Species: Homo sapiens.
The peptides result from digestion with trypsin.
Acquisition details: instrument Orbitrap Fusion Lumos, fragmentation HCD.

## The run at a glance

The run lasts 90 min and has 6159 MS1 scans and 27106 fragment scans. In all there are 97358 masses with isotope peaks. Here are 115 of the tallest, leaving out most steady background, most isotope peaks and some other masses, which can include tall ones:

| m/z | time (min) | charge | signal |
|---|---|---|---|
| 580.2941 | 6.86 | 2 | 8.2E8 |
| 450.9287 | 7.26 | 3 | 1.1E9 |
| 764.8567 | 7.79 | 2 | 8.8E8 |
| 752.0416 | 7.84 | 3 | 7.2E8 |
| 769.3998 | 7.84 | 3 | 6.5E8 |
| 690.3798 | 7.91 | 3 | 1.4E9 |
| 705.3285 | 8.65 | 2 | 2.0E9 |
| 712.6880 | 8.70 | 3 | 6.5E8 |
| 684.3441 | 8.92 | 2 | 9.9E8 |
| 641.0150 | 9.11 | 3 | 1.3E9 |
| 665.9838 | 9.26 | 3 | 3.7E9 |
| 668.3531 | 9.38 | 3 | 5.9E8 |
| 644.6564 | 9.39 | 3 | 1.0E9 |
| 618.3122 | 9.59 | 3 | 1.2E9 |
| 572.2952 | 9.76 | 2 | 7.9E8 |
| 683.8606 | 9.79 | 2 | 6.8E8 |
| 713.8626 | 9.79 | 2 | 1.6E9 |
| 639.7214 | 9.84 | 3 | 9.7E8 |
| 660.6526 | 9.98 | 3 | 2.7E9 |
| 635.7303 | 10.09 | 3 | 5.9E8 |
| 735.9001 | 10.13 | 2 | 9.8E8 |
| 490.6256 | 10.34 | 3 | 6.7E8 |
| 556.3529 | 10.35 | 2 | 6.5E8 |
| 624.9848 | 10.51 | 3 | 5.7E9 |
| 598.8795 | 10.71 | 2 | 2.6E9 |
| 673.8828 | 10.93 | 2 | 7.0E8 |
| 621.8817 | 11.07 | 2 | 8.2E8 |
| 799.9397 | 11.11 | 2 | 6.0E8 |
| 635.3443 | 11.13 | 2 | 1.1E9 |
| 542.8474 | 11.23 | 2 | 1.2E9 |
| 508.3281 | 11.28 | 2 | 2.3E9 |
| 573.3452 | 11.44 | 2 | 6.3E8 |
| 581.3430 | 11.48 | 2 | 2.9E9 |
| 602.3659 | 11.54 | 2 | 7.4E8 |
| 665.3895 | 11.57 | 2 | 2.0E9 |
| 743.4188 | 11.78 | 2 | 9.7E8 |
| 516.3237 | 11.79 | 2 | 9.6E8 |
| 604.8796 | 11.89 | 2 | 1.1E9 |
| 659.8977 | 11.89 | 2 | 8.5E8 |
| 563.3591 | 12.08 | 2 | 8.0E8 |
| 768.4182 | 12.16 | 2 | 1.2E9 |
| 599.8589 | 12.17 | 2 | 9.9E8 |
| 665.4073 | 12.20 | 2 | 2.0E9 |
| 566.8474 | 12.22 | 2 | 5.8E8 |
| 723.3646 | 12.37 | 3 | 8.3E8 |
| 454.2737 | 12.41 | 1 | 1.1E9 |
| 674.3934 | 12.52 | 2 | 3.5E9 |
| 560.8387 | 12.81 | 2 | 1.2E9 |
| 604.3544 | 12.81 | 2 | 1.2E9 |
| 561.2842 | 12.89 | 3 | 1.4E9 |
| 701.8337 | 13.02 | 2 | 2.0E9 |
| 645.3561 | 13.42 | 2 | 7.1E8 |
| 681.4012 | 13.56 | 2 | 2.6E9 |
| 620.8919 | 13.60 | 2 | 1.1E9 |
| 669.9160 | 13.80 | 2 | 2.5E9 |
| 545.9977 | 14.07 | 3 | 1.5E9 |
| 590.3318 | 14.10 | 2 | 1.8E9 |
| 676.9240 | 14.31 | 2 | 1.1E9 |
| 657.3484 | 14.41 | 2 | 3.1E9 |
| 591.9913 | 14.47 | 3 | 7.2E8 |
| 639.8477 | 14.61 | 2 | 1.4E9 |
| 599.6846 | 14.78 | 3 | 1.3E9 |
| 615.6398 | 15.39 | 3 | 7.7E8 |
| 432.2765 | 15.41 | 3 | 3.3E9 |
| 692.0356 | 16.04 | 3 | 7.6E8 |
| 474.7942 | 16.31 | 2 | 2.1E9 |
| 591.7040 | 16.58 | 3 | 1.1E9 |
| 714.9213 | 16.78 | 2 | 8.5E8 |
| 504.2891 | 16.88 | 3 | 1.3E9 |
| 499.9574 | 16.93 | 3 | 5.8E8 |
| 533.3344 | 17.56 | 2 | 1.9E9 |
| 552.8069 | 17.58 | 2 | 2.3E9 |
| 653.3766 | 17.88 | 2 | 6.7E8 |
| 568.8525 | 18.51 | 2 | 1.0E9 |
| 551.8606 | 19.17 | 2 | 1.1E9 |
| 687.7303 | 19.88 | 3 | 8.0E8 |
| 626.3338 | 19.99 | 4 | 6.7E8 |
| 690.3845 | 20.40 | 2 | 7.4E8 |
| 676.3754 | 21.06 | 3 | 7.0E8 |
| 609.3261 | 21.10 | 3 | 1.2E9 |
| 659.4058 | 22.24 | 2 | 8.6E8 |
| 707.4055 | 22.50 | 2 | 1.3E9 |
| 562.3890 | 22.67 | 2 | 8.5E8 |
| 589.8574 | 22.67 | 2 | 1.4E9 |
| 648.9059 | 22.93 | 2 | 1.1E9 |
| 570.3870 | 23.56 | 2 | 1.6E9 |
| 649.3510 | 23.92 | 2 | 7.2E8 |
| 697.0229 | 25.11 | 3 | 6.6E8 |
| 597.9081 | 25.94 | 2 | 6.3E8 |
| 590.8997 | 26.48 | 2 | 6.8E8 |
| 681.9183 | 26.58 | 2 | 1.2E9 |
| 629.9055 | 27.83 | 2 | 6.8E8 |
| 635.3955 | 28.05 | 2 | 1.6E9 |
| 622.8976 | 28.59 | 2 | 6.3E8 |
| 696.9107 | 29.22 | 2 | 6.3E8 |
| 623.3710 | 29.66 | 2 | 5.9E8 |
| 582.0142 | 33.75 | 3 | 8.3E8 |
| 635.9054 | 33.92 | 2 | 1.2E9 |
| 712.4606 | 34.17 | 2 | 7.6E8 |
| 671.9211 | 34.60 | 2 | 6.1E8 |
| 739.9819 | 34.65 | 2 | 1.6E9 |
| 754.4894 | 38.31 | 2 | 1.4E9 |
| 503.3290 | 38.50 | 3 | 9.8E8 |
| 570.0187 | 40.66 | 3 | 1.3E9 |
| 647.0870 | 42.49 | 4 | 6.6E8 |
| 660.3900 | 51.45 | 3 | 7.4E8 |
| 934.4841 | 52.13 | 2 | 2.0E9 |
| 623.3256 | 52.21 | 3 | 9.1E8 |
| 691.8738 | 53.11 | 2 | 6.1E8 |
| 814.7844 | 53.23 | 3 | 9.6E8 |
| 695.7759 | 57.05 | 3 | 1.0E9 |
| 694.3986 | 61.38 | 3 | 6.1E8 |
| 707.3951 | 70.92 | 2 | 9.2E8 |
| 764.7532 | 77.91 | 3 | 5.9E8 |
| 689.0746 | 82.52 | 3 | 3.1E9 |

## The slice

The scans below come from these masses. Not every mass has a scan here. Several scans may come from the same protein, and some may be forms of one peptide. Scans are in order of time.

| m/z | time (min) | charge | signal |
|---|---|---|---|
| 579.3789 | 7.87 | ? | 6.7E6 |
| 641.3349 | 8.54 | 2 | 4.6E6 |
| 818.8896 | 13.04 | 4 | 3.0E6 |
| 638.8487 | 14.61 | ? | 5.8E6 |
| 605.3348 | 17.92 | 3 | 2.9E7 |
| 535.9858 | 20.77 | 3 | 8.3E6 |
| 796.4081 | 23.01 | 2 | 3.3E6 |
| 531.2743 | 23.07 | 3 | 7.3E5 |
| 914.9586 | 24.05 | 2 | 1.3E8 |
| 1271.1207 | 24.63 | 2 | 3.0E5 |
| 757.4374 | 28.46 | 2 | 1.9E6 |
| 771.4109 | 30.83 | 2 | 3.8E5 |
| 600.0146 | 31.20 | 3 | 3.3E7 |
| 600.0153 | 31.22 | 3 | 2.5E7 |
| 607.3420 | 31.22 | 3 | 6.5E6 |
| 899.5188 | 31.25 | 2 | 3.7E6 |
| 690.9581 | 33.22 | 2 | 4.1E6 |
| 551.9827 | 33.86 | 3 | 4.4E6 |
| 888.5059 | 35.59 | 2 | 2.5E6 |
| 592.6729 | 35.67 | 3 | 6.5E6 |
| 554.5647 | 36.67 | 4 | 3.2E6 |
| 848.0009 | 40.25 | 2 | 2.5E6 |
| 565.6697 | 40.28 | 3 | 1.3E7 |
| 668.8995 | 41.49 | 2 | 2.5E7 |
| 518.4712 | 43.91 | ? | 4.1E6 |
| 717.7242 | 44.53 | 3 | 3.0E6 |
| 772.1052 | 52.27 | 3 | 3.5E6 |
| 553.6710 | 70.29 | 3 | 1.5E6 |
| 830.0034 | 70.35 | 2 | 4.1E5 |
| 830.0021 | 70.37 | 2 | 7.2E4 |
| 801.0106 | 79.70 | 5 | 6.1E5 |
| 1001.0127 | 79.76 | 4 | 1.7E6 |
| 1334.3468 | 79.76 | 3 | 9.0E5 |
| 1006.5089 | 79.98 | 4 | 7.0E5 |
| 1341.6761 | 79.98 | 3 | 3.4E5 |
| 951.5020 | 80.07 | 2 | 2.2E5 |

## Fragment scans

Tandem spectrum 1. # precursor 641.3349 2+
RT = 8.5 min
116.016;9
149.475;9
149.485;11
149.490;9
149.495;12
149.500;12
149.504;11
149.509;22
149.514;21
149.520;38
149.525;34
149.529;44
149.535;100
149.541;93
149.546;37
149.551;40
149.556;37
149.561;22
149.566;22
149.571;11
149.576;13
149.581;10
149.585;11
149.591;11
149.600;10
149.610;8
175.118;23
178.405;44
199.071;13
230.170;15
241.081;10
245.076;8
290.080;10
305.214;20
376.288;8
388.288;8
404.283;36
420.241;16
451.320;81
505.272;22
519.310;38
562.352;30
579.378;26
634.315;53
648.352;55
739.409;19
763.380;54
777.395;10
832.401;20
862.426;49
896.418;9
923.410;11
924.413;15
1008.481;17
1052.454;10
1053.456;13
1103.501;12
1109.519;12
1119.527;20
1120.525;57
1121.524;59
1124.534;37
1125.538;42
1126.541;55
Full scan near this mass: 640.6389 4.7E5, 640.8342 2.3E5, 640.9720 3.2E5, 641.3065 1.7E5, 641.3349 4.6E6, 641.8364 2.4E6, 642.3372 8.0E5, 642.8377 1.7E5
Peptide: (+304.21)-DLDESSGVR
Certainty: 0.90
What each peak is: 648.352 b3; 634.315 y6; 862.426 y8; 175.118 y1; 505.272 y5; 305.214 intact tag; 1008.481 b7; 420.241 b1; 777.395 b4

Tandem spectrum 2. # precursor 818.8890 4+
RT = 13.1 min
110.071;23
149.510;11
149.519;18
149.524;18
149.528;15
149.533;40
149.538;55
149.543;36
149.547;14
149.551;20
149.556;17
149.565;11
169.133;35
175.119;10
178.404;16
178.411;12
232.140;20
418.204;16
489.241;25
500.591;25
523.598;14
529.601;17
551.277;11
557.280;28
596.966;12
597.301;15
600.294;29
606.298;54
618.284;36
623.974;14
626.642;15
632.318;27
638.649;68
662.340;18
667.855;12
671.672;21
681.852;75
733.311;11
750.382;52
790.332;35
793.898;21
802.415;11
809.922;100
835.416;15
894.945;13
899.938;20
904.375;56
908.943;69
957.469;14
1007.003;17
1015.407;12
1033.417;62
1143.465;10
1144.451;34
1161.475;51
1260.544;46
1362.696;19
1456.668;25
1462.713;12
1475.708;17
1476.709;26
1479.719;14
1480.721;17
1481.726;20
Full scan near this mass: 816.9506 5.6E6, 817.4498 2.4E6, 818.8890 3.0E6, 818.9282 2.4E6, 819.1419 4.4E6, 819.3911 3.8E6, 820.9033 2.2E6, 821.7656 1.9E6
Peptide: (+304.21)-FPDREENAVHSTEPVVQENGDEAGEGR
Certainty: 0.99
What each peak is: 681.852 b9++; 908.943 b13++; 638.649 b14+++; 1033.417 y10; 904.375 y9; 606.298 b13+++; 750.382 b10++; 1161.475 y11; 1260.544 y12; 618.284 y6; 790.332 y8; 1144.451 y11-NH3; 632.318 b8++; 489.241 y5; 1456.668 y14; 500.591 b10+++; 110.071 immonium H; 793.898 b11++; 671.672 b15+++; 899.938 b13-H2O++; 232.140 y2; 1362.696 b9; 1007.003 b15++; 529.601 b11+++; 418.204 y4; 835.416 b12-H2O++; 957.469 b14++; 1015.407 y10-H2O; 733.311 y7; 175.119 y1; 1143.465 y11-H2O

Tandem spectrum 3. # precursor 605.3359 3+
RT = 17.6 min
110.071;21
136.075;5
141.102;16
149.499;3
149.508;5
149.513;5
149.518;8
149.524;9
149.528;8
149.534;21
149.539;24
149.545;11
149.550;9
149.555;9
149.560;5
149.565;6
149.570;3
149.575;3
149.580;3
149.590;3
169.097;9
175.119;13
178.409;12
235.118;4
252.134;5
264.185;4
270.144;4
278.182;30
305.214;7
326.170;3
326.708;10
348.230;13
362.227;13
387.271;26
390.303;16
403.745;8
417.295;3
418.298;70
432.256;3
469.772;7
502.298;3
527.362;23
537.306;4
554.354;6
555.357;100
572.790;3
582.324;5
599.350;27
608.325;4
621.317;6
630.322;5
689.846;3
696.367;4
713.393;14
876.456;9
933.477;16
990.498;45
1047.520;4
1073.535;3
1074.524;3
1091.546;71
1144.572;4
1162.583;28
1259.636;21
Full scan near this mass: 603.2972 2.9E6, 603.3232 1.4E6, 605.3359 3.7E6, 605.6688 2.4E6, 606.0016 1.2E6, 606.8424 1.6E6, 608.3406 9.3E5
Peptide: (+304.21)-IHPATGGYNPDLVR
Certainty: 0.99
What each peak is: 555.357 b2; 1091.546 y10; 418.298 b1; 990.498 y9; 278.182 b2++; 1162.583 y11; 599.350 y5; 387.271 y3; 527.362 a2; 1259.636 y12; 110.071 immonium H; 933.477 y8; 390.303 a1; 141.102 internal-PA-CO; 713.393 y6; 362.227 b4++; 175.119 y1; 326.708 b3++; 876.456 y7; 169.097 internal-PA; 403.745 b5-H2O++; 469.772 b7++; 305.214 intact tag; 621.317 y12-H2O++; 252.134 internal-PAT-H2O; 630.322 y12++; 136.075 immonium Y; 582.324 y5-NH3; 696.367 y6-NH3; 270.144 internal-PAT; 608.325 b9++; 1144.572 y11-H2O; 235.118 internal-HP; 502.298 y4; 1073.535 y10-H2O; 689.846 y13-H2O++; 432.256 b6-H2O++; 326.170 internal-PDL; 572.790 y11-H2O++; 1074.524 y10-NH3

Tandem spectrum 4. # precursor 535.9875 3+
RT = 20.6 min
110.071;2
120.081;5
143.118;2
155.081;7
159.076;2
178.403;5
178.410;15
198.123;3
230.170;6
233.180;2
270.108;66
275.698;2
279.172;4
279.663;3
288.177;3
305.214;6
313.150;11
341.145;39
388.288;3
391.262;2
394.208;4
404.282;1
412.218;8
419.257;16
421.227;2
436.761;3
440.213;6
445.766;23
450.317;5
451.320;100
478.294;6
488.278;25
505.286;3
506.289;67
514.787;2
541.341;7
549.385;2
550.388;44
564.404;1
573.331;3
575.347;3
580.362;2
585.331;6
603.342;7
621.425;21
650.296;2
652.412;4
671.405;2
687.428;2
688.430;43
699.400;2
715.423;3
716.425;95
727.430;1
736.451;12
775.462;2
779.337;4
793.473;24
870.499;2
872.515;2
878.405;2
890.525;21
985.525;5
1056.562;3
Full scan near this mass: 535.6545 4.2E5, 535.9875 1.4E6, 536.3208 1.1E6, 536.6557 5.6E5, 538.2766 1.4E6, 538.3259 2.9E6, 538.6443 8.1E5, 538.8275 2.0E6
Peptide: (+304.21)-NSPLPGDAVK(+304.21)
Certainty: 0.99
What each peak is: 451.320 y1; 716.425 b4; 506.289 b2; 270.108 internal-PGD; 550.388 y2; 688.430 a4; 341.145 internal-PGDA; 488.278 b2-H2O; 793.473 y5; 445.766 y6++; 621.425 y3; 890.525 y6; 419.257 b1; 736.451 y4; 603.342 b3; 155.081 internal-PG; 478.294 a2; 585.331 b3-H2O; 305.214 intact tag; 440.213 internal-PGDAV; 985.525 b7; 575.347 a3; 1056.562 b8; 436.761 y6-H2O++; 699.400 b4-NH3; 870.499 b6; 775.462 y5-H2O; 275.698 y2++; 872.515 y6-H2O; 391.262 a1

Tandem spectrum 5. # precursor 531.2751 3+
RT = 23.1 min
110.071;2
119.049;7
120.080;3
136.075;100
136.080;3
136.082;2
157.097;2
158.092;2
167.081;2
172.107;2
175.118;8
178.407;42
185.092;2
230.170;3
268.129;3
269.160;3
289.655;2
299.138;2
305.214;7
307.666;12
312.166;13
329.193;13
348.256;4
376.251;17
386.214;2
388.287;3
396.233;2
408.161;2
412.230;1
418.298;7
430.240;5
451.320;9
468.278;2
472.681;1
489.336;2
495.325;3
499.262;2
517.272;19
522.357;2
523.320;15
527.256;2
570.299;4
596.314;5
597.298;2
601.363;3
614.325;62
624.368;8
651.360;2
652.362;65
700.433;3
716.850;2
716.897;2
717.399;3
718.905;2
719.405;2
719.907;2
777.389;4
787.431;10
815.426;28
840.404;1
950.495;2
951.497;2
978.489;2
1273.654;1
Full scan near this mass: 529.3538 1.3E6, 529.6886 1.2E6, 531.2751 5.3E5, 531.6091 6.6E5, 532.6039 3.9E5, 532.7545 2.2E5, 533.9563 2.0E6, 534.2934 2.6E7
Peptide: (+304.21)-AFEYYPSTPGR
Certainty: 0.99
What each peak is: 136.075 immonium Y; 652.362 b3; 614.325 y6; 815.426 b4; 517.272 y5; 376.251 b1; 523.320 b2; 312.166 y3-NH3; 329.193 y3; 307.666 y6++; 787.431 a4; 175.118 y1; 624.368 a3; 305.214 intact tag; 430.240 y4; 596.314 y6-H2O; 348.256 a1; 777.389 y7; 120.080 immonium F; 495.325 a2; 167.081 internal-PS-H2O; 185.092 internal-PS; 157.097 internal-PS-CO; 597.298 y6-NH3; 951.497 a5 M+1; 499.262 y5-H2O; 978.489 b5; 158.092 y1-NH3; 950.495 a5; 412.230 y4-H2O

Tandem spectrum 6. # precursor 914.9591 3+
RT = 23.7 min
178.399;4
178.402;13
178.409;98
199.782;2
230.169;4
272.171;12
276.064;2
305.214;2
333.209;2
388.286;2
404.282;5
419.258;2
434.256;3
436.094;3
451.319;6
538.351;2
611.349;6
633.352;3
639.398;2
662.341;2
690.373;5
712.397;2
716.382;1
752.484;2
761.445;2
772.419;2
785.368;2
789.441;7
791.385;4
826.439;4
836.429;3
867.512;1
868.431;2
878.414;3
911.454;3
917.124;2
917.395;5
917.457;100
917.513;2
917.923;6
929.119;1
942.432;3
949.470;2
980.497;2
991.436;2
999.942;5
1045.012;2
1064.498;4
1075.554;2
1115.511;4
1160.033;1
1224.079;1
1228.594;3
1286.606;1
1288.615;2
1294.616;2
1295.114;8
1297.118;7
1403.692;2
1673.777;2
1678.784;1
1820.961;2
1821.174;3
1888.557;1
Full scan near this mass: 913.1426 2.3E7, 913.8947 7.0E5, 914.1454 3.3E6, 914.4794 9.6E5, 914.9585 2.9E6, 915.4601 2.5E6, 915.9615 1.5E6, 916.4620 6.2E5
Peptide: no peptide assigned

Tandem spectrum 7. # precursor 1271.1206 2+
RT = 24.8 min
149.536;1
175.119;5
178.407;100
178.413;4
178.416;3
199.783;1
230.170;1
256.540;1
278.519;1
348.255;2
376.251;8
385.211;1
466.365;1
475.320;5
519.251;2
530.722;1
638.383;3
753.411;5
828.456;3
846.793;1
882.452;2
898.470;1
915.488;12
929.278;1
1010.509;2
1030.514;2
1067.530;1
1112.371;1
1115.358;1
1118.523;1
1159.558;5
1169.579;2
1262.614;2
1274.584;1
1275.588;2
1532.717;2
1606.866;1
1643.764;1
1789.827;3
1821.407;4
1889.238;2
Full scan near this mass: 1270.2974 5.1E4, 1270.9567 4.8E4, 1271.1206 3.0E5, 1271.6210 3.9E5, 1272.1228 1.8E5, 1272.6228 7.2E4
Peptide: (+304.21)-AVYDEQGTVDEDSPVLTQDR
Certainty: 0.99
What each peak is: 915.488 y8; 376.251 b1; 475.320 b2; 753.411 b4; 175.119 y1; 1159.558 y10; 638.383 b3; 828.456 y7; 882.452 b5; 348.255 a1; 1010.509 b6; 519.251 y4; 1262.614 prec-NH3++; 1275.588 y11 M+1; 1030.514 y9; 1274.584 y11; 1067.530 b7; 898.470 y8-NH3

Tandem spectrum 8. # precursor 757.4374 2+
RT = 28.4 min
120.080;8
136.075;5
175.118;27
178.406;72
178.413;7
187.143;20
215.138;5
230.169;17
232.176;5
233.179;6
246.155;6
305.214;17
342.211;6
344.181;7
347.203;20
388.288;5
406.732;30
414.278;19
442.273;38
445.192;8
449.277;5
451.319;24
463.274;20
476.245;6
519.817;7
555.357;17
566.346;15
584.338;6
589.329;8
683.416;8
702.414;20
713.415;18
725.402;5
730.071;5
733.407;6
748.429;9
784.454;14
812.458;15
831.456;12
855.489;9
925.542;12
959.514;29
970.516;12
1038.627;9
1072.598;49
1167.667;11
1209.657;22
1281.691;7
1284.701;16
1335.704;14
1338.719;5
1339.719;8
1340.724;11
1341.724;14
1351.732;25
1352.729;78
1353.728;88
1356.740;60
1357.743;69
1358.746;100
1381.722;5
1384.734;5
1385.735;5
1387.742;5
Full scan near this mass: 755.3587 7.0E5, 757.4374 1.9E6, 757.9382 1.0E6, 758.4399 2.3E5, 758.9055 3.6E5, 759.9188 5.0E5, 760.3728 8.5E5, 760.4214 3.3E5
Peptide: (+304.21)-HLQELLETAR
Certainty: 0.99
What each peak is: 1072.598 y9; 442.273 b1; 959.514 y8; 175.118 y1; 347.203 y3; 463.274 b5++; 702.414 y6; 414.278 a1; 305.214 intact tag; 555.357 b2; 812.458 b4; 925.542 b5; 831.456 y7; 1167.667 b7; 1038.627 b6; 748.429 prec-H2O++; 589.329 y5; 683.416 b3; 344.181 internal-LET; 519.817 b6++; 476.245 y4; 246.155 y2; 584.338 b7++

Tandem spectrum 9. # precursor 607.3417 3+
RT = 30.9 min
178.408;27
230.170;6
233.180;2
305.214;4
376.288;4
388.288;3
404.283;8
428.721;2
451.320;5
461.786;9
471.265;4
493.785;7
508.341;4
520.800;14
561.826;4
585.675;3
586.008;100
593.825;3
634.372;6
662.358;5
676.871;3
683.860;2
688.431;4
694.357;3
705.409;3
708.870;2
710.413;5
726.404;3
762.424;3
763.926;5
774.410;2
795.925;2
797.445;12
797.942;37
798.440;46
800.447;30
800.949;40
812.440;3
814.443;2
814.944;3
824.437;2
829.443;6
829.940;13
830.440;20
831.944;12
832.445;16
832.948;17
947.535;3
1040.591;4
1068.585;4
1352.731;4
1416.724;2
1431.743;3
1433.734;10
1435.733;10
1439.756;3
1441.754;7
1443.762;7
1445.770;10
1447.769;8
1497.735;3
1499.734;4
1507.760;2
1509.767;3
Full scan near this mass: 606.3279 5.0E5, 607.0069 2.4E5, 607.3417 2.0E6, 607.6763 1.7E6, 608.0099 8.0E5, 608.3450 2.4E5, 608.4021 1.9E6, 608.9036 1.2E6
Peptide: unidentified

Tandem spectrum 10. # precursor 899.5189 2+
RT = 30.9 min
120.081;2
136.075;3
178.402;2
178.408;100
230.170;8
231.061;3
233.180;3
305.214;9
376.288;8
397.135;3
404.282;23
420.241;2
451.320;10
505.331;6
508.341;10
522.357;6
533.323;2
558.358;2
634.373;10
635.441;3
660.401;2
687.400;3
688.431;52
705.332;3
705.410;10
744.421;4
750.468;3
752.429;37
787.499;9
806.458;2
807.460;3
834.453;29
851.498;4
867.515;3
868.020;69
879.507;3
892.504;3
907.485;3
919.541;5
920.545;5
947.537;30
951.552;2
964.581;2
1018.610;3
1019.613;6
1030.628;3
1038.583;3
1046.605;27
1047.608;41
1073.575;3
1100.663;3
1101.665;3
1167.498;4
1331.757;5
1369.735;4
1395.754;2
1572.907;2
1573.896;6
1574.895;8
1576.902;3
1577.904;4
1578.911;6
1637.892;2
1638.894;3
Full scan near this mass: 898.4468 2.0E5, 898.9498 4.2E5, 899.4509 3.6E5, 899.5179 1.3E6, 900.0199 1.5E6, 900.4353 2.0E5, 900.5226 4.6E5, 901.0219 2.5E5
Peptide: (+304.21)-VTEAEIVPM(+15.99)GK(+304.21)
Certainty: 0.99
What each peak is: 688.431 y4-CH4SO; 752.429 y4; 947.537 b6; 834.453 b5; 1046.605 b7; 404.282 b1; 451.320 y1; 508.341 y2; 634.373 b3; 705.410 b4; 787.499 y5-CH4SO; 305.214 intact tag; 376.288 a1; 505.331 b2; 920.545 a6 M+1; 919.541 a6; 851.498 y5; 687.400 b4-H2O; 1018.610 a7; 1101.665 y8-CH4SO M+1; 867.515 prec-CH4SO++; 1100.663 y8-CH4SO; 806.458 a5; 964.581 y6

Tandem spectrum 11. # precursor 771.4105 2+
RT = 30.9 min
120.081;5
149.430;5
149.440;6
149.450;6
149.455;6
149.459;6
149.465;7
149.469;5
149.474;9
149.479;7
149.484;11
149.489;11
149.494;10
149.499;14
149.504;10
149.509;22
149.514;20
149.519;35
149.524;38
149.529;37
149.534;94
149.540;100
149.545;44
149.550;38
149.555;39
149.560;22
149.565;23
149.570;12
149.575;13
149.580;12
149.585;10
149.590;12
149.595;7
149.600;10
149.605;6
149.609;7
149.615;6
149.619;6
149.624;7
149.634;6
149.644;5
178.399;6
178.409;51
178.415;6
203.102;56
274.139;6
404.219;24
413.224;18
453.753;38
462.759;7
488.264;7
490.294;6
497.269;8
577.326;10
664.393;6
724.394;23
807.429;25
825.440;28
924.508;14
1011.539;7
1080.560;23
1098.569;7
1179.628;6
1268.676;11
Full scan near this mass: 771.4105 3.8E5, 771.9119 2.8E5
Peptide: (+304.21)-ANSFTVSSVAAPS
Certainty: 0.99
What each peak is: 203.102 y2; 825.440 b5; 807.429 b5-H2O; 724.394 b4; 1080.560 b8-H2O; 924.508 b6; 1268.676 b10; 577.326 b3; 1011.539 b7; 1098.569 b8; 274.139 y3; 490.294 b2; 1179.628 b9-H2O; 120.081 immonium F

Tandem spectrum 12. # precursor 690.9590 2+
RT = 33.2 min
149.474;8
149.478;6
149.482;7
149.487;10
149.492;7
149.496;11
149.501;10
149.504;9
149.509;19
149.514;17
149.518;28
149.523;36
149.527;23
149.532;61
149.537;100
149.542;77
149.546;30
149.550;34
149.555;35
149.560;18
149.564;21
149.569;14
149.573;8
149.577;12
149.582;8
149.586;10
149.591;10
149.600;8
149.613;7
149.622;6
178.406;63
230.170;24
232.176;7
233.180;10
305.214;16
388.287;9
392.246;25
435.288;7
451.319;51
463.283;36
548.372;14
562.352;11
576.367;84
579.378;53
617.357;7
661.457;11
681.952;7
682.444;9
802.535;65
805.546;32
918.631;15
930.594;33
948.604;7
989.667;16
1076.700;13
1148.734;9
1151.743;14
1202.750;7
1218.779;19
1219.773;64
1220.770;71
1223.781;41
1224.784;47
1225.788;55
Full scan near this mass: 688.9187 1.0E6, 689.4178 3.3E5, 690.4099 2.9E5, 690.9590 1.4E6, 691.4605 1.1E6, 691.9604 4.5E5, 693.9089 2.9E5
Peptide: (+304.21)-SALIIQK(+304.21)
Certainty: 0.70
Competing matches: anything else (0.30)
What each peak is: 576.367 b3; 802.535 b5; 579.378 y2; 451.319 y1; 463.283 b2; 930.594 b6; 805.546 y4; 392.246 b1; 989.667 y6; 305.214 intact tag; 918.631 y5; 548.372 a3; 562.352 y2-NH3; 682.444 prec-NH3++; 681.952 prec-H2O++; 435.288 a2

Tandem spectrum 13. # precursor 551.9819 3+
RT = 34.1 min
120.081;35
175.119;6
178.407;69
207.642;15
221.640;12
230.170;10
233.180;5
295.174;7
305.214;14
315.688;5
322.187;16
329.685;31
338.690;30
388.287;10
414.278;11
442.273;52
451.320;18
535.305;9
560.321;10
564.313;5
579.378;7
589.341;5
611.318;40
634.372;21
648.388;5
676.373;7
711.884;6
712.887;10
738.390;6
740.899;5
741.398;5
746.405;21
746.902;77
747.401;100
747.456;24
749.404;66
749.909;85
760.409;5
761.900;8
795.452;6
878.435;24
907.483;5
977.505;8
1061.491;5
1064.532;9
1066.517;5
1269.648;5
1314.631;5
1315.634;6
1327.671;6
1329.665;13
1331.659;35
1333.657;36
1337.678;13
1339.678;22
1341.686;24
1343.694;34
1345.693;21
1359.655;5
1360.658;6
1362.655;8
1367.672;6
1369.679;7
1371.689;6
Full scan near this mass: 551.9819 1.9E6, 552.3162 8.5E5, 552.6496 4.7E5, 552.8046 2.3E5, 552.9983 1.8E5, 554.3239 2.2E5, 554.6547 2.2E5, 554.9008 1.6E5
Peptide: (+304.21)-TEIVFTGEK(+304.21) and a sodium ion in place of a proton (+21.982 Da), position not fixed by the fragments
Certainty: 0.40
Competing matches: anything else (0.60)
What each peak is: 120.081 immonium F; 747.456 b4; 451.320 y1; 305.214 intact tag; 560.321 y7++; 535.305 b2; 648.388 b3; 760.409 y4; 907.483 y5

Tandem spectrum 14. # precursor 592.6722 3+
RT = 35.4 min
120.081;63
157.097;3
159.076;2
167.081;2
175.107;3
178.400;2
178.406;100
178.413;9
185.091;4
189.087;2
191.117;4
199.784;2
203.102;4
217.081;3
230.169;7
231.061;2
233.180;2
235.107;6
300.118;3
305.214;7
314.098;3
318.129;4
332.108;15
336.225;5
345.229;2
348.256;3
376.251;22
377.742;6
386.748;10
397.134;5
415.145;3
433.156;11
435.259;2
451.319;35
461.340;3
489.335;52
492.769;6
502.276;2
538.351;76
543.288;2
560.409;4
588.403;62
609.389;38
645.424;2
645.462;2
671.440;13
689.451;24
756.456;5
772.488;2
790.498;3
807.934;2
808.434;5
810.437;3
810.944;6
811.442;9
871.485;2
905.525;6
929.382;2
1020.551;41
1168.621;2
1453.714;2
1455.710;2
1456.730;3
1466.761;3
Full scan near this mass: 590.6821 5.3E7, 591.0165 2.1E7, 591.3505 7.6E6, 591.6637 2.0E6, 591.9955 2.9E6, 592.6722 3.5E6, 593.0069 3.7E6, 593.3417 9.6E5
Peptide: (+304.21)-AIVTTDDFASK(+304.21)
Certainty: 0.99
What each peak is: 538.351 y2; 120.081 immonium F; 588.403 b3; 489.335 b2; 1020.551 b7; 609.389 y3; 451.319 y1; 689.451 b4; 376.251 b1; 332.108 internal-TDD; 671.440 b4-H2O; 433.156 internal-TTDD; 305.214 intact tag; 905.525 b6; 756.456 y4; 203.102 internal-TT; 185.091 internal-TT-H2O; 318.129 internal-TTD; 560.409 a3; 217.081 internal-TD; 461.340 a2; 790.498 b5; 300.118 internal-TTD-H2O; 175.107 internal-TT-CO; 348.256 a1; 314.098 internal-TDD-H2O; 231.061 internal-DD; 189.087 internal-TD-CO; 871.485 y5; 772.488 b5-H2O; 159.076 internal-AS

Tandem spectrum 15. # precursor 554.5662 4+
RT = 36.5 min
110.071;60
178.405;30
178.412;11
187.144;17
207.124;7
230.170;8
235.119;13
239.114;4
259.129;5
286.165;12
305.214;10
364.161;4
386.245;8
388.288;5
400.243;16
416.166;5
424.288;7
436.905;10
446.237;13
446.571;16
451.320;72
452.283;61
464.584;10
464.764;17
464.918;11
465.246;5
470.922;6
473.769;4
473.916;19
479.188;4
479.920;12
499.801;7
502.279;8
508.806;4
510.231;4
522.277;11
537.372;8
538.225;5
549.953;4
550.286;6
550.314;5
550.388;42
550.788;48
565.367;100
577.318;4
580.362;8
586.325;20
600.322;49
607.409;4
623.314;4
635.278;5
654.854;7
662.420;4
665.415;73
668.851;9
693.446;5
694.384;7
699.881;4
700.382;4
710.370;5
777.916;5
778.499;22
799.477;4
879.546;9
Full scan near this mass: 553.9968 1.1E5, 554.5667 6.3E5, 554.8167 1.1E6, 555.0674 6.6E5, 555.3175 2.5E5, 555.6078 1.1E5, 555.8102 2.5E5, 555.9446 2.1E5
Peptide: (+304.21)-FIPHEN(+0.98)GVHTIDVK(+304.21)
Certainty: 0.98
What each peak is: 565.367 b2; 665.415 y3; 451.320 y1; 452.283 b1; 110.071 immonium H; 600.322 b8++; 550.788 b7++; 550.388 y2; 778.499 y4; 464.764 b5++; 446.571 b9+++ M+1; 400.243 b4++; 446.237 b9+++; 235.119 internal-PH; 479.920 b10+++; 522.277 b6++; 305.214 intact tag; 879.546 y5; 668.851 b9++; 537.372 a2; 207.124 internal-PH-CO; 499.801 y6-H2O++; 424.288 a1; 635.278 internal-PHEN(+0.98)GV; 710.370 b10-H2O++; 479.188 internal-PHEN(+0.98); 508.806 y6++; 364.161 internal-PHE; 662.420 b3; 239.114 internal-HT; 700.382 y10-H2O++ M+1; 699.881 y10-H2O++; 799.477 b4

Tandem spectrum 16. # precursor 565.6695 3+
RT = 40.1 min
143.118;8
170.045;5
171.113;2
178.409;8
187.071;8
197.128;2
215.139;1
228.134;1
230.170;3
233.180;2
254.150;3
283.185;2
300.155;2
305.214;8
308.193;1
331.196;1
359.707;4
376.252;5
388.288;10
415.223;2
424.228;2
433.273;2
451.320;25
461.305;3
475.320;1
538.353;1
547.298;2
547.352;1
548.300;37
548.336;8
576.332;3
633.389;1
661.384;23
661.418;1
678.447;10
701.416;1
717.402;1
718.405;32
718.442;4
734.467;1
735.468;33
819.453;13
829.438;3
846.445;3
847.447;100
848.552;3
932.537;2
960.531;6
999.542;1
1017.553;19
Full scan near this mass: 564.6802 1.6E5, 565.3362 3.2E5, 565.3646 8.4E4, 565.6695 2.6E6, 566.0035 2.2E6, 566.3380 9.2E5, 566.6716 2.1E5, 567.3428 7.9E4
Peptide: (+304.21)-AGDLGEIGLNK(+304.21)
Certainty: 0.99
What each peak is: 847.447 b6; 548.300 b3; 735.468 y4; 718.405 b5; 451.320 y1; 661.384 b4; 1017.553 b8; 819.453 a6; 678.447 y3; 305.214 intact tag; 187.071 internal-GE; 143.118 internal-LG-CO; 548.336 y2-NH3; 960.531 b7; 376.252 b1; 718.442 y4-NH3; 848.552 y5; 829.438 b6-H2O; 433.273 b2; 283.185 y2++; 171.113 internal-LG; 300.155 internal-LGE; 932.537 a7; 633.389 a4; 999.542 b8-H2O; 228.134 internal-LN; 547.352 y2-H2O; 661.418 y3-NH3

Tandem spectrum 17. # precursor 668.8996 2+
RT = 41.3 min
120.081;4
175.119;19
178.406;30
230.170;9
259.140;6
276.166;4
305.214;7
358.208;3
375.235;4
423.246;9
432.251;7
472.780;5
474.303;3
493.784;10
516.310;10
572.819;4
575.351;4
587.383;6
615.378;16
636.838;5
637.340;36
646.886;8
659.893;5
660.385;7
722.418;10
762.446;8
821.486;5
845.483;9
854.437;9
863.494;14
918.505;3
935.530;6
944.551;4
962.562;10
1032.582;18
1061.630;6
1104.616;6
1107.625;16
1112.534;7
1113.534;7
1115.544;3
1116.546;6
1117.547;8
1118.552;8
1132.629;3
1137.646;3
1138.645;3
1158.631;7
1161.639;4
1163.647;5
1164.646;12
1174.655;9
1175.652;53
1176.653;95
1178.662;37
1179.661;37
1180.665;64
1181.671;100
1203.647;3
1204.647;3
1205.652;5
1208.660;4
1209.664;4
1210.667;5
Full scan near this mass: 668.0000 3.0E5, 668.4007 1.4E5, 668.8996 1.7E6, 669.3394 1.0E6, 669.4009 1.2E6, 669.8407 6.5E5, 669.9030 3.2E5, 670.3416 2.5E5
Peptide: (+304.21)-PNVFTVVTR
Certainty: 0.99
What each peak is: 175.119 y1; 615.378 b3; 863.494 b5; 962.562 b6; 722.418 y6; 516.310 b2; 845.483 b5-H2O; 762.446 b4; 305.214 intact tag; 660.385 prec-NH3++; 259.140 y2-NH3; 935.530 y8; 587.383 a3; 1061.630 b7; 821.486 y7; 659.893 prec-H2O++; 944.551 b6-H2O; 575.351 y5; 120.081 immonium F; 375.235 y3; 276.166 y2; 358.208 y3-NH3; 918.505 y8-NH3; 474.303 y4

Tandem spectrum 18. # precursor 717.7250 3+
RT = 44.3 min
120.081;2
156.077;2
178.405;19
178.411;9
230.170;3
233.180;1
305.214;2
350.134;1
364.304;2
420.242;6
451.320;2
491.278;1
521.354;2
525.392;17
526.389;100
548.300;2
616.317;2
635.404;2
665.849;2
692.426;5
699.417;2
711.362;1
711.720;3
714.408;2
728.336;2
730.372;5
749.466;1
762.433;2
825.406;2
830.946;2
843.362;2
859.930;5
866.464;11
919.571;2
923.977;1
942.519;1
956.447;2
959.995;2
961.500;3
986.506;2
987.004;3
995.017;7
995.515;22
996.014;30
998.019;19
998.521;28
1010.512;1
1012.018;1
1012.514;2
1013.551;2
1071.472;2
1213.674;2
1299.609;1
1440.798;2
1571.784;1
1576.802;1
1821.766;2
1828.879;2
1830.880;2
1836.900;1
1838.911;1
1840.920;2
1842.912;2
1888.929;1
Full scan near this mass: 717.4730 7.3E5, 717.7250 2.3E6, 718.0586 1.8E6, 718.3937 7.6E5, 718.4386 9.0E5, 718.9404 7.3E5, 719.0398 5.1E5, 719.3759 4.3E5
Peptide: (+304.21)-DAGYGGISLAVEGPSK(+304.21) and a sodium ion in place of a proton (+21.982 Da), position not fixed by the fragments
Certainty: 0.40
Competing matches: anything else (0.60)
What each peak is: 866.464 y15++; 420.242 b1; 692.426 y4; 711.720 prec-H2O+++; 451.320 y1; 1213.674 y9; 305.214 intact tag; 825.406 b6; 830.946 y14++; 1013.551 y7; 1440.798 y12; 548.300 b3; 635.404 y3; 942.519 y6; 491.278 b2; 711.362 b4

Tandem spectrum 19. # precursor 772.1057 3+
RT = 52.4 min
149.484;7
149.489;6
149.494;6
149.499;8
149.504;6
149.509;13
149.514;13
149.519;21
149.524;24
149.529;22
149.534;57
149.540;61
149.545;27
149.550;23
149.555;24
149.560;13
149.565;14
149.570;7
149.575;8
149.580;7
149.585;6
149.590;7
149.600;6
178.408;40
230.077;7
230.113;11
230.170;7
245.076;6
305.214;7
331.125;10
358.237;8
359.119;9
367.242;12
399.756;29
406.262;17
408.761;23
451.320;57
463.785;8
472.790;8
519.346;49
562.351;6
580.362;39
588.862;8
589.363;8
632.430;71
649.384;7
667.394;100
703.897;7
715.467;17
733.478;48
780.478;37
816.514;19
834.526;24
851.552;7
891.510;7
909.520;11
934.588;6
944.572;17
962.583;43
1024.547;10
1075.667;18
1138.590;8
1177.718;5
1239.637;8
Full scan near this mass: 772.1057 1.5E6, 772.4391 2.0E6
Peptide: (+304.21)-TILTTQLTNDELSEK(+304.21)
Certainty: 0.99
What each peak is: 667.394 y3; 632.430 b3; 451.320 y1; 519.346 b2; 733.478 b4; 962.583 b6; 580.362 y2; 780.478 y4; 834.526 b5; 816.514 b5-H2O; 1075.667 b7; 715.467 b4-H2O; 944.572 b6-H2O; 406.262 b1; 909.520 y5; 230.113 internal-TQ; 331.125 internal-TND; 1024.547 y6; 359.119 internal-NDE; 1138.590 y7; 1239.637 y8; 305.214 intact tag; 230.077 internal-ND; 649.384 y3-H2O; 891.510 y5-H2O; 245.076 internal-DE; 562.351 y2-H2O; 934.588 a6

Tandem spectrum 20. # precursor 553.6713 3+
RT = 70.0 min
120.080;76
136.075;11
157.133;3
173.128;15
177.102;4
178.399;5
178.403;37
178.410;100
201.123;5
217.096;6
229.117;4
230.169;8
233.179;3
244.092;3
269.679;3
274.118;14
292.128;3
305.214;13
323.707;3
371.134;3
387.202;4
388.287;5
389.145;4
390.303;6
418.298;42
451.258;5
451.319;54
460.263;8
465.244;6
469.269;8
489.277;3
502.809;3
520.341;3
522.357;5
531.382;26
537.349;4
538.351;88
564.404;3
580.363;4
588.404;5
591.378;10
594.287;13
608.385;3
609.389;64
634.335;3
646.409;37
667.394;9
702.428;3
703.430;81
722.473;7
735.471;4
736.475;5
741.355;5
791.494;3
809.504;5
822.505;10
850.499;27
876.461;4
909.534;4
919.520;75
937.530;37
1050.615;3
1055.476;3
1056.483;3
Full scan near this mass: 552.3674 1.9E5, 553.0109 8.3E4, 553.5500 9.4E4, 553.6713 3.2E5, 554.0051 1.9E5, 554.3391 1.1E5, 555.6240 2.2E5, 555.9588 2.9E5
Peptide: (+304.21)-ILDGFSLASK(+304.21)
Certainty: 0.99
What each peak is: 538.351 y2; 703.430 b4; 120.080 immonium F; 919.520 b6-H2O; 609.389 y3; 451.319 y1; 418.298 b1; 937.530 b6; 646.409 b3; 850.499 b5; 531.382 b2; 173.128 internal-SL-CO; 274.118 internal-GFS-H2O; 305.214 intact tag; 591.378 y3-H2O; 822.505 a5; 722.473 y4; 390.303 a1; 201.123 internal-SL; 809.504 y5; 909.534 a6; 229.117 internal-LD; 292.128 internal-GFS; 520.341 y2-H2O; 269.679 y2++; 791.494 y5-H2O; 1050.615 b7

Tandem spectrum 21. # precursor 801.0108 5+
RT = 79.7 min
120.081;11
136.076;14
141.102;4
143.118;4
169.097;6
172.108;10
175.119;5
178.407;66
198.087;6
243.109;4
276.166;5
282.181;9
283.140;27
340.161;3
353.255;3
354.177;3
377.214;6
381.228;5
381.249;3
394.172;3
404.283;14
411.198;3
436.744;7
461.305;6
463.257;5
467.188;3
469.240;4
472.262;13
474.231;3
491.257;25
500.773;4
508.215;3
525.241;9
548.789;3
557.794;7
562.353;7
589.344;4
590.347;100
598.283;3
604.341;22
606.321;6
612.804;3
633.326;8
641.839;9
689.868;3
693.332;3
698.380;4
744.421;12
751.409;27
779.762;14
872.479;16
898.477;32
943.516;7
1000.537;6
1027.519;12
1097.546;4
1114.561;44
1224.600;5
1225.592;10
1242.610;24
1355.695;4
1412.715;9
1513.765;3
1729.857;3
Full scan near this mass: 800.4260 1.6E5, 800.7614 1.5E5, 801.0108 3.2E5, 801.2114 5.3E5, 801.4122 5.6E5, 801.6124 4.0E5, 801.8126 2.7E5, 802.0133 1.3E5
Peptide: (+304.21)-VGEPGQAGNPALVSAYGTGLEGGTTGIQSEFFINTTR
Certainty: 0.99
What each peak is: 590.347 b3; 898.477 y7; 283.140 internal-PGQ; 751.409 y6; 491.257 y4; 1242.610 y10; 604.341 y5; 872.479 b6; 404.283 b1; 136.076 immonium Y; 744.421 b5; 1027.519 y8; 120.081 immonium F; 1225.592 y10-NH3; 525.241 internal-PGQAGN; 282.181 internal-PAL; 1412.715 y12; 562.353 a3; 943.516 b7; 377.214 y3; 1000.537 b8; 461.305 b2; 169.097 internal-PA; 175.119 y1; 1224.600 y10-H2O; 276.166 y2; 1097.546 b9-NH3; 243.109 internal-AGN; 141.102 internal-PA-CO; 1355.695 y11; 1513.765 y13; 354.177 internal-PGQA; 340.161 internal-AGNP; 381.249 internal-PALV; 474.231 y4-NH3; 411.198 internal-PGQAG; 612.804 y10-H2O++

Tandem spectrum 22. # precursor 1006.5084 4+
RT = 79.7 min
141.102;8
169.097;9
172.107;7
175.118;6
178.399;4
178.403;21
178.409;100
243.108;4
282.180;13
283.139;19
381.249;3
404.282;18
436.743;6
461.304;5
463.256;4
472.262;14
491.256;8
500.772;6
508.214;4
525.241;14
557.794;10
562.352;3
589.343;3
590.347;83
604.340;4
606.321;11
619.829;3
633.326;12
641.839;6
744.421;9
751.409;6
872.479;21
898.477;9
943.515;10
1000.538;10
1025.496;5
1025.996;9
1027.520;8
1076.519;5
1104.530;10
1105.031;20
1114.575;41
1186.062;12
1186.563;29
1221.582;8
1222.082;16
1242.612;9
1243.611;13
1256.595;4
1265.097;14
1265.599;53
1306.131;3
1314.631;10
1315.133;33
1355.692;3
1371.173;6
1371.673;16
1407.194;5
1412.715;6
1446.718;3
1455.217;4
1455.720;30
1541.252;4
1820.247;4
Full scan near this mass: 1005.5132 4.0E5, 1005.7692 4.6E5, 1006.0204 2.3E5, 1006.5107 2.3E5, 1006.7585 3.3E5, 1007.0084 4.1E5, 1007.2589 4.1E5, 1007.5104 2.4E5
Compared with scan 21, the neutral mass is about 21.99 Da heavier. Shared peaks include that scan's y4, y5, y6, y7, y8, y10, y11 and y12.
Peptide: (+304.21)-VGEPGQAGNPALVSAYGTGLEGGTTGIQSEFFINTTR plus a sodium ion in place of a proton (+21.982 Da), site not determined
Certainty: 0.90
What each peak is: 590.347 b3; 1114.575 b9; 1186.563 y22++ M+1; 872.479 b6; 1105.031 y21++ M+1; 283.139 internal-PGQ; 404.282 b1; 1222.082 y23++ M+1; 1371.673 y26++ M+1; 1265.097 y24++; 525.241 internal-PGQAGN; 282.180 internal-PAL; 1243.611 y10 M+1; 1186.062 y22++; 943.515 b7; 1104.530 y21++; 1314.631 y25++; 1000.538 b8; 898.477 y7; 744.421 b5; 1242.612 y10; 1025.996 y19++ M+1; 491.256 y4; 1027.520 y8; 1221.582 y23++; 751.409 y6; 1371.173 y26++; 175.118 y1; 1412.715 y12; 1025.496 y19++; 461.304 b2; 604.340 y5; 243.108 internal-AGN; 1455.217 y28++; 381.249 internal-PALV; 1355.692 y11; 562.352 a3

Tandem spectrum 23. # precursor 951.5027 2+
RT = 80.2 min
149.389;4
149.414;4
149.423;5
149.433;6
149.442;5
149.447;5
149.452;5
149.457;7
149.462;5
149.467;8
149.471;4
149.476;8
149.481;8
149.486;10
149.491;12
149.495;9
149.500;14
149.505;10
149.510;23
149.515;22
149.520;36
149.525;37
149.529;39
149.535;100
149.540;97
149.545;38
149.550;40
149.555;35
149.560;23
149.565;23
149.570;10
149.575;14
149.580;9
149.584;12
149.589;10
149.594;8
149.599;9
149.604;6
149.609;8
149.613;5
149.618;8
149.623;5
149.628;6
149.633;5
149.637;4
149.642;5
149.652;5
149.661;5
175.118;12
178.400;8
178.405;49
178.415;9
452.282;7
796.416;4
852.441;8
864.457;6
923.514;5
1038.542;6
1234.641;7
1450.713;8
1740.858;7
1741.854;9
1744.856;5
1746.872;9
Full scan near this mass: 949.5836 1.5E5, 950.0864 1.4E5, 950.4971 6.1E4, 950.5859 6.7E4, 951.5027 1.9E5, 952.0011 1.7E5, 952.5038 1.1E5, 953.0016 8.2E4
Peptide: (+304.21)-FSEGALEYLANLDR
Certainty: 0.90
What each peak is: 175.118 y1; 1450.713 y13; 1234.641 y11; 452.282 b1; 864.457 y7; 1038.542 b7; 796.416 b5

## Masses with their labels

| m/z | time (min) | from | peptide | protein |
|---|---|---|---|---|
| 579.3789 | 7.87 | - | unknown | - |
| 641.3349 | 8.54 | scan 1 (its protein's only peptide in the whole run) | (+304.21)-DLDESSGVR | KCMF1 (rests on one peptide) |
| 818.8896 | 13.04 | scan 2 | (+304.21)-FPDREENAVHSTEPVVQENGDEAGEGR | HDLBP |
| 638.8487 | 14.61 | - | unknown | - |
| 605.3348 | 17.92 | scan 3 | (+304.21)-IHPATGGYNPDLVR | FLNB |
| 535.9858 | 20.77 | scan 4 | (+304.21)-NSPLPGDAVK(+304.21) | FLNB |
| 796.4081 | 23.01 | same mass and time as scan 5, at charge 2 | (+304.21)-AFEYYPSTPGR | FLNB |
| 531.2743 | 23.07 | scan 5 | (+304.21)-AFEYYPSTPGR | FLNB |
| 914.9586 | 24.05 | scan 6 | unknown | - |
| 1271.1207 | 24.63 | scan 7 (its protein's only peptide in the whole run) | (+304.21)-AVYDEQGTVDEDSPVLTQDR | DNAJC9 (rests on one peptide) |
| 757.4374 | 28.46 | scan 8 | (+304.21)-HLQELLETAR | MROH1 |
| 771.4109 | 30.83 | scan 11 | (+304.21)-ANSFTVSSVAAPS | HDLBP |
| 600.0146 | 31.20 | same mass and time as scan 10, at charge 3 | (+304.21)-VTEAEIVPM(+15.99)GK(+304.21) | FLNB |
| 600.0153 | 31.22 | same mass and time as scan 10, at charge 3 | (+304.21)-VTEAEIVPM(+15.99)GK(+304.21) | FLNB |
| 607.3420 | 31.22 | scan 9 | unknown | - |
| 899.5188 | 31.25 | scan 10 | (+304.21)-VTEAEIVPM(+15.99)GK(+304.21) | FLNB |
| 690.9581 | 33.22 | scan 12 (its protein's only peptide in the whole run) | (+304.21)-SALIIQK(+304.21) (uncertain) | IQCB1, if the peptide is right (rests on one peptide) |
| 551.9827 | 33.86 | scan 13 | (+304.21)-TEIVFTGEK(+304.21) with a sodium ion in place of a proton (+21.982 Da) (unlocalised) (only a guess) | HDLBP, if the peptide is right |
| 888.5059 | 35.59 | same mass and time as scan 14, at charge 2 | (+304.21)-AIVTTDDFASK(+304.21) | GPATCH1 |
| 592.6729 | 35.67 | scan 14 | (+304.21)-AIVTTDDFASK(+304.21) | GPATCH1 |
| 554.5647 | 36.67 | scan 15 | (+304.21)-FIPHEN(+0.98)GVHTIDVK(+304.21) | FLNB |
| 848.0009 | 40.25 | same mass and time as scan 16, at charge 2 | (+304.21)-AGDLGEIGLNK(+304.21) | GPATCH1 |
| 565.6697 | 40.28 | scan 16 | (+304.21)-AGDLGEIGLNK(+304.21) | GPATCH1 |
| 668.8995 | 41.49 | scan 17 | (+304.21)-PNVFTVVTR | FLNB |
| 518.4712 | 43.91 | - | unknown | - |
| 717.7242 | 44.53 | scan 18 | (+304.21)-DAGYGGISLAVEGPSK(+304.21) + a sodium ion in place of a proton (+21.982 Da) (site open) (only a guess) | FLNB, if the peptide is right |
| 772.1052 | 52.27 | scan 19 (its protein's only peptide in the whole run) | (+304.21)-TILTTQLTNDELSEK(+304.21) | MTX2 (rests on one peptide) |
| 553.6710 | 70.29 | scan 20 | (+304.21)-ILDGFSLASK(+304.21) | GPATCH1 |
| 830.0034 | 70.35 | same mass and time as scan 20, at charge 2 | (+304.21)-ILDGFSLASK(+304.21) | GPATCH1 |
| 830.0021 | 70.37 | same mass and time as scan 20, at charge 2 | (+304.21)-ILDGFSLASK(+304.21) | GPATCH1 |
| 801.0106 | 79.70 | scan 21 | (+304.21)-VGEPGQAGNPALVSAYGTGLEGGTTGIQSEFFINTTR | FLNB |
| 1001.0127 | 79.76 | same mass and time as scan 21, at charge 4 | (+304.21)-VGEPGQAGNPALVSAYGTGLEGGTTGIQSEFFINTTR | FLNB |
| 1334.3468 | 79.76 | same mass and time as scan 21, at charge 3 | (+304.21)-VGEPGQAGNPALVSAYGTGLEGGTTGIQSEFFINTTR | FLNB |
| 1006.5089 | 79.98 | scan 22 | (+304.21)-VGEPGQAGNPALVSAYGTGLEGGTTGIQSEFFINTTR plus a sodium ion in place of a proton (+21.982 Da), site not determined | FLNB |
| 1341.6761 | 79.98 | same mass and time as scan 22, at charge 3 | (+304.21)-VGEPGQAGNPALVSAYGTGLEGGTTGIQSEFFINTTR plus a sodium ion in place of a proton (+21.982 Da), site not determined | FLNB |
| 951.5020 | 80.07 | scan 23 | (+304.21)-FSEGALEYLANLDR | MROH1 |

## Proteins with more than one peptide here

- Scans 2 and 11: 2 peptides of Vigilin (HDLBP, Q00341). These scans cover residues 361-373 and 909-935 of its 1268 residues. Scan 13 may belong here too.
- Scans 3, 4, 5, 10, 15, 17, 21 and 22: 7 peptides of Filamin-B (FLNB, O75369). These scans cover residues 512-522, 636-649, 885-894, 1346-1354, 2140-2150, 2347-2360 and 2375-2411 of its 2602 residues. Scan 18 may belong here too.
- Scans 8 and 23: 2 peptides of Maestro heat-like repeat-containing protein family member 1 (MROH1, Q8NDA8). These scans cover residues 192-205 and 668-677 of its 1641 residues.
- Scans 14, 16 and 20: 3 peptides of G patch domain-containing protein 1 (GPATCH1, Q9BRR8). These scans cover residues 109-119, 265-275 and 345-354 of its 931 residues.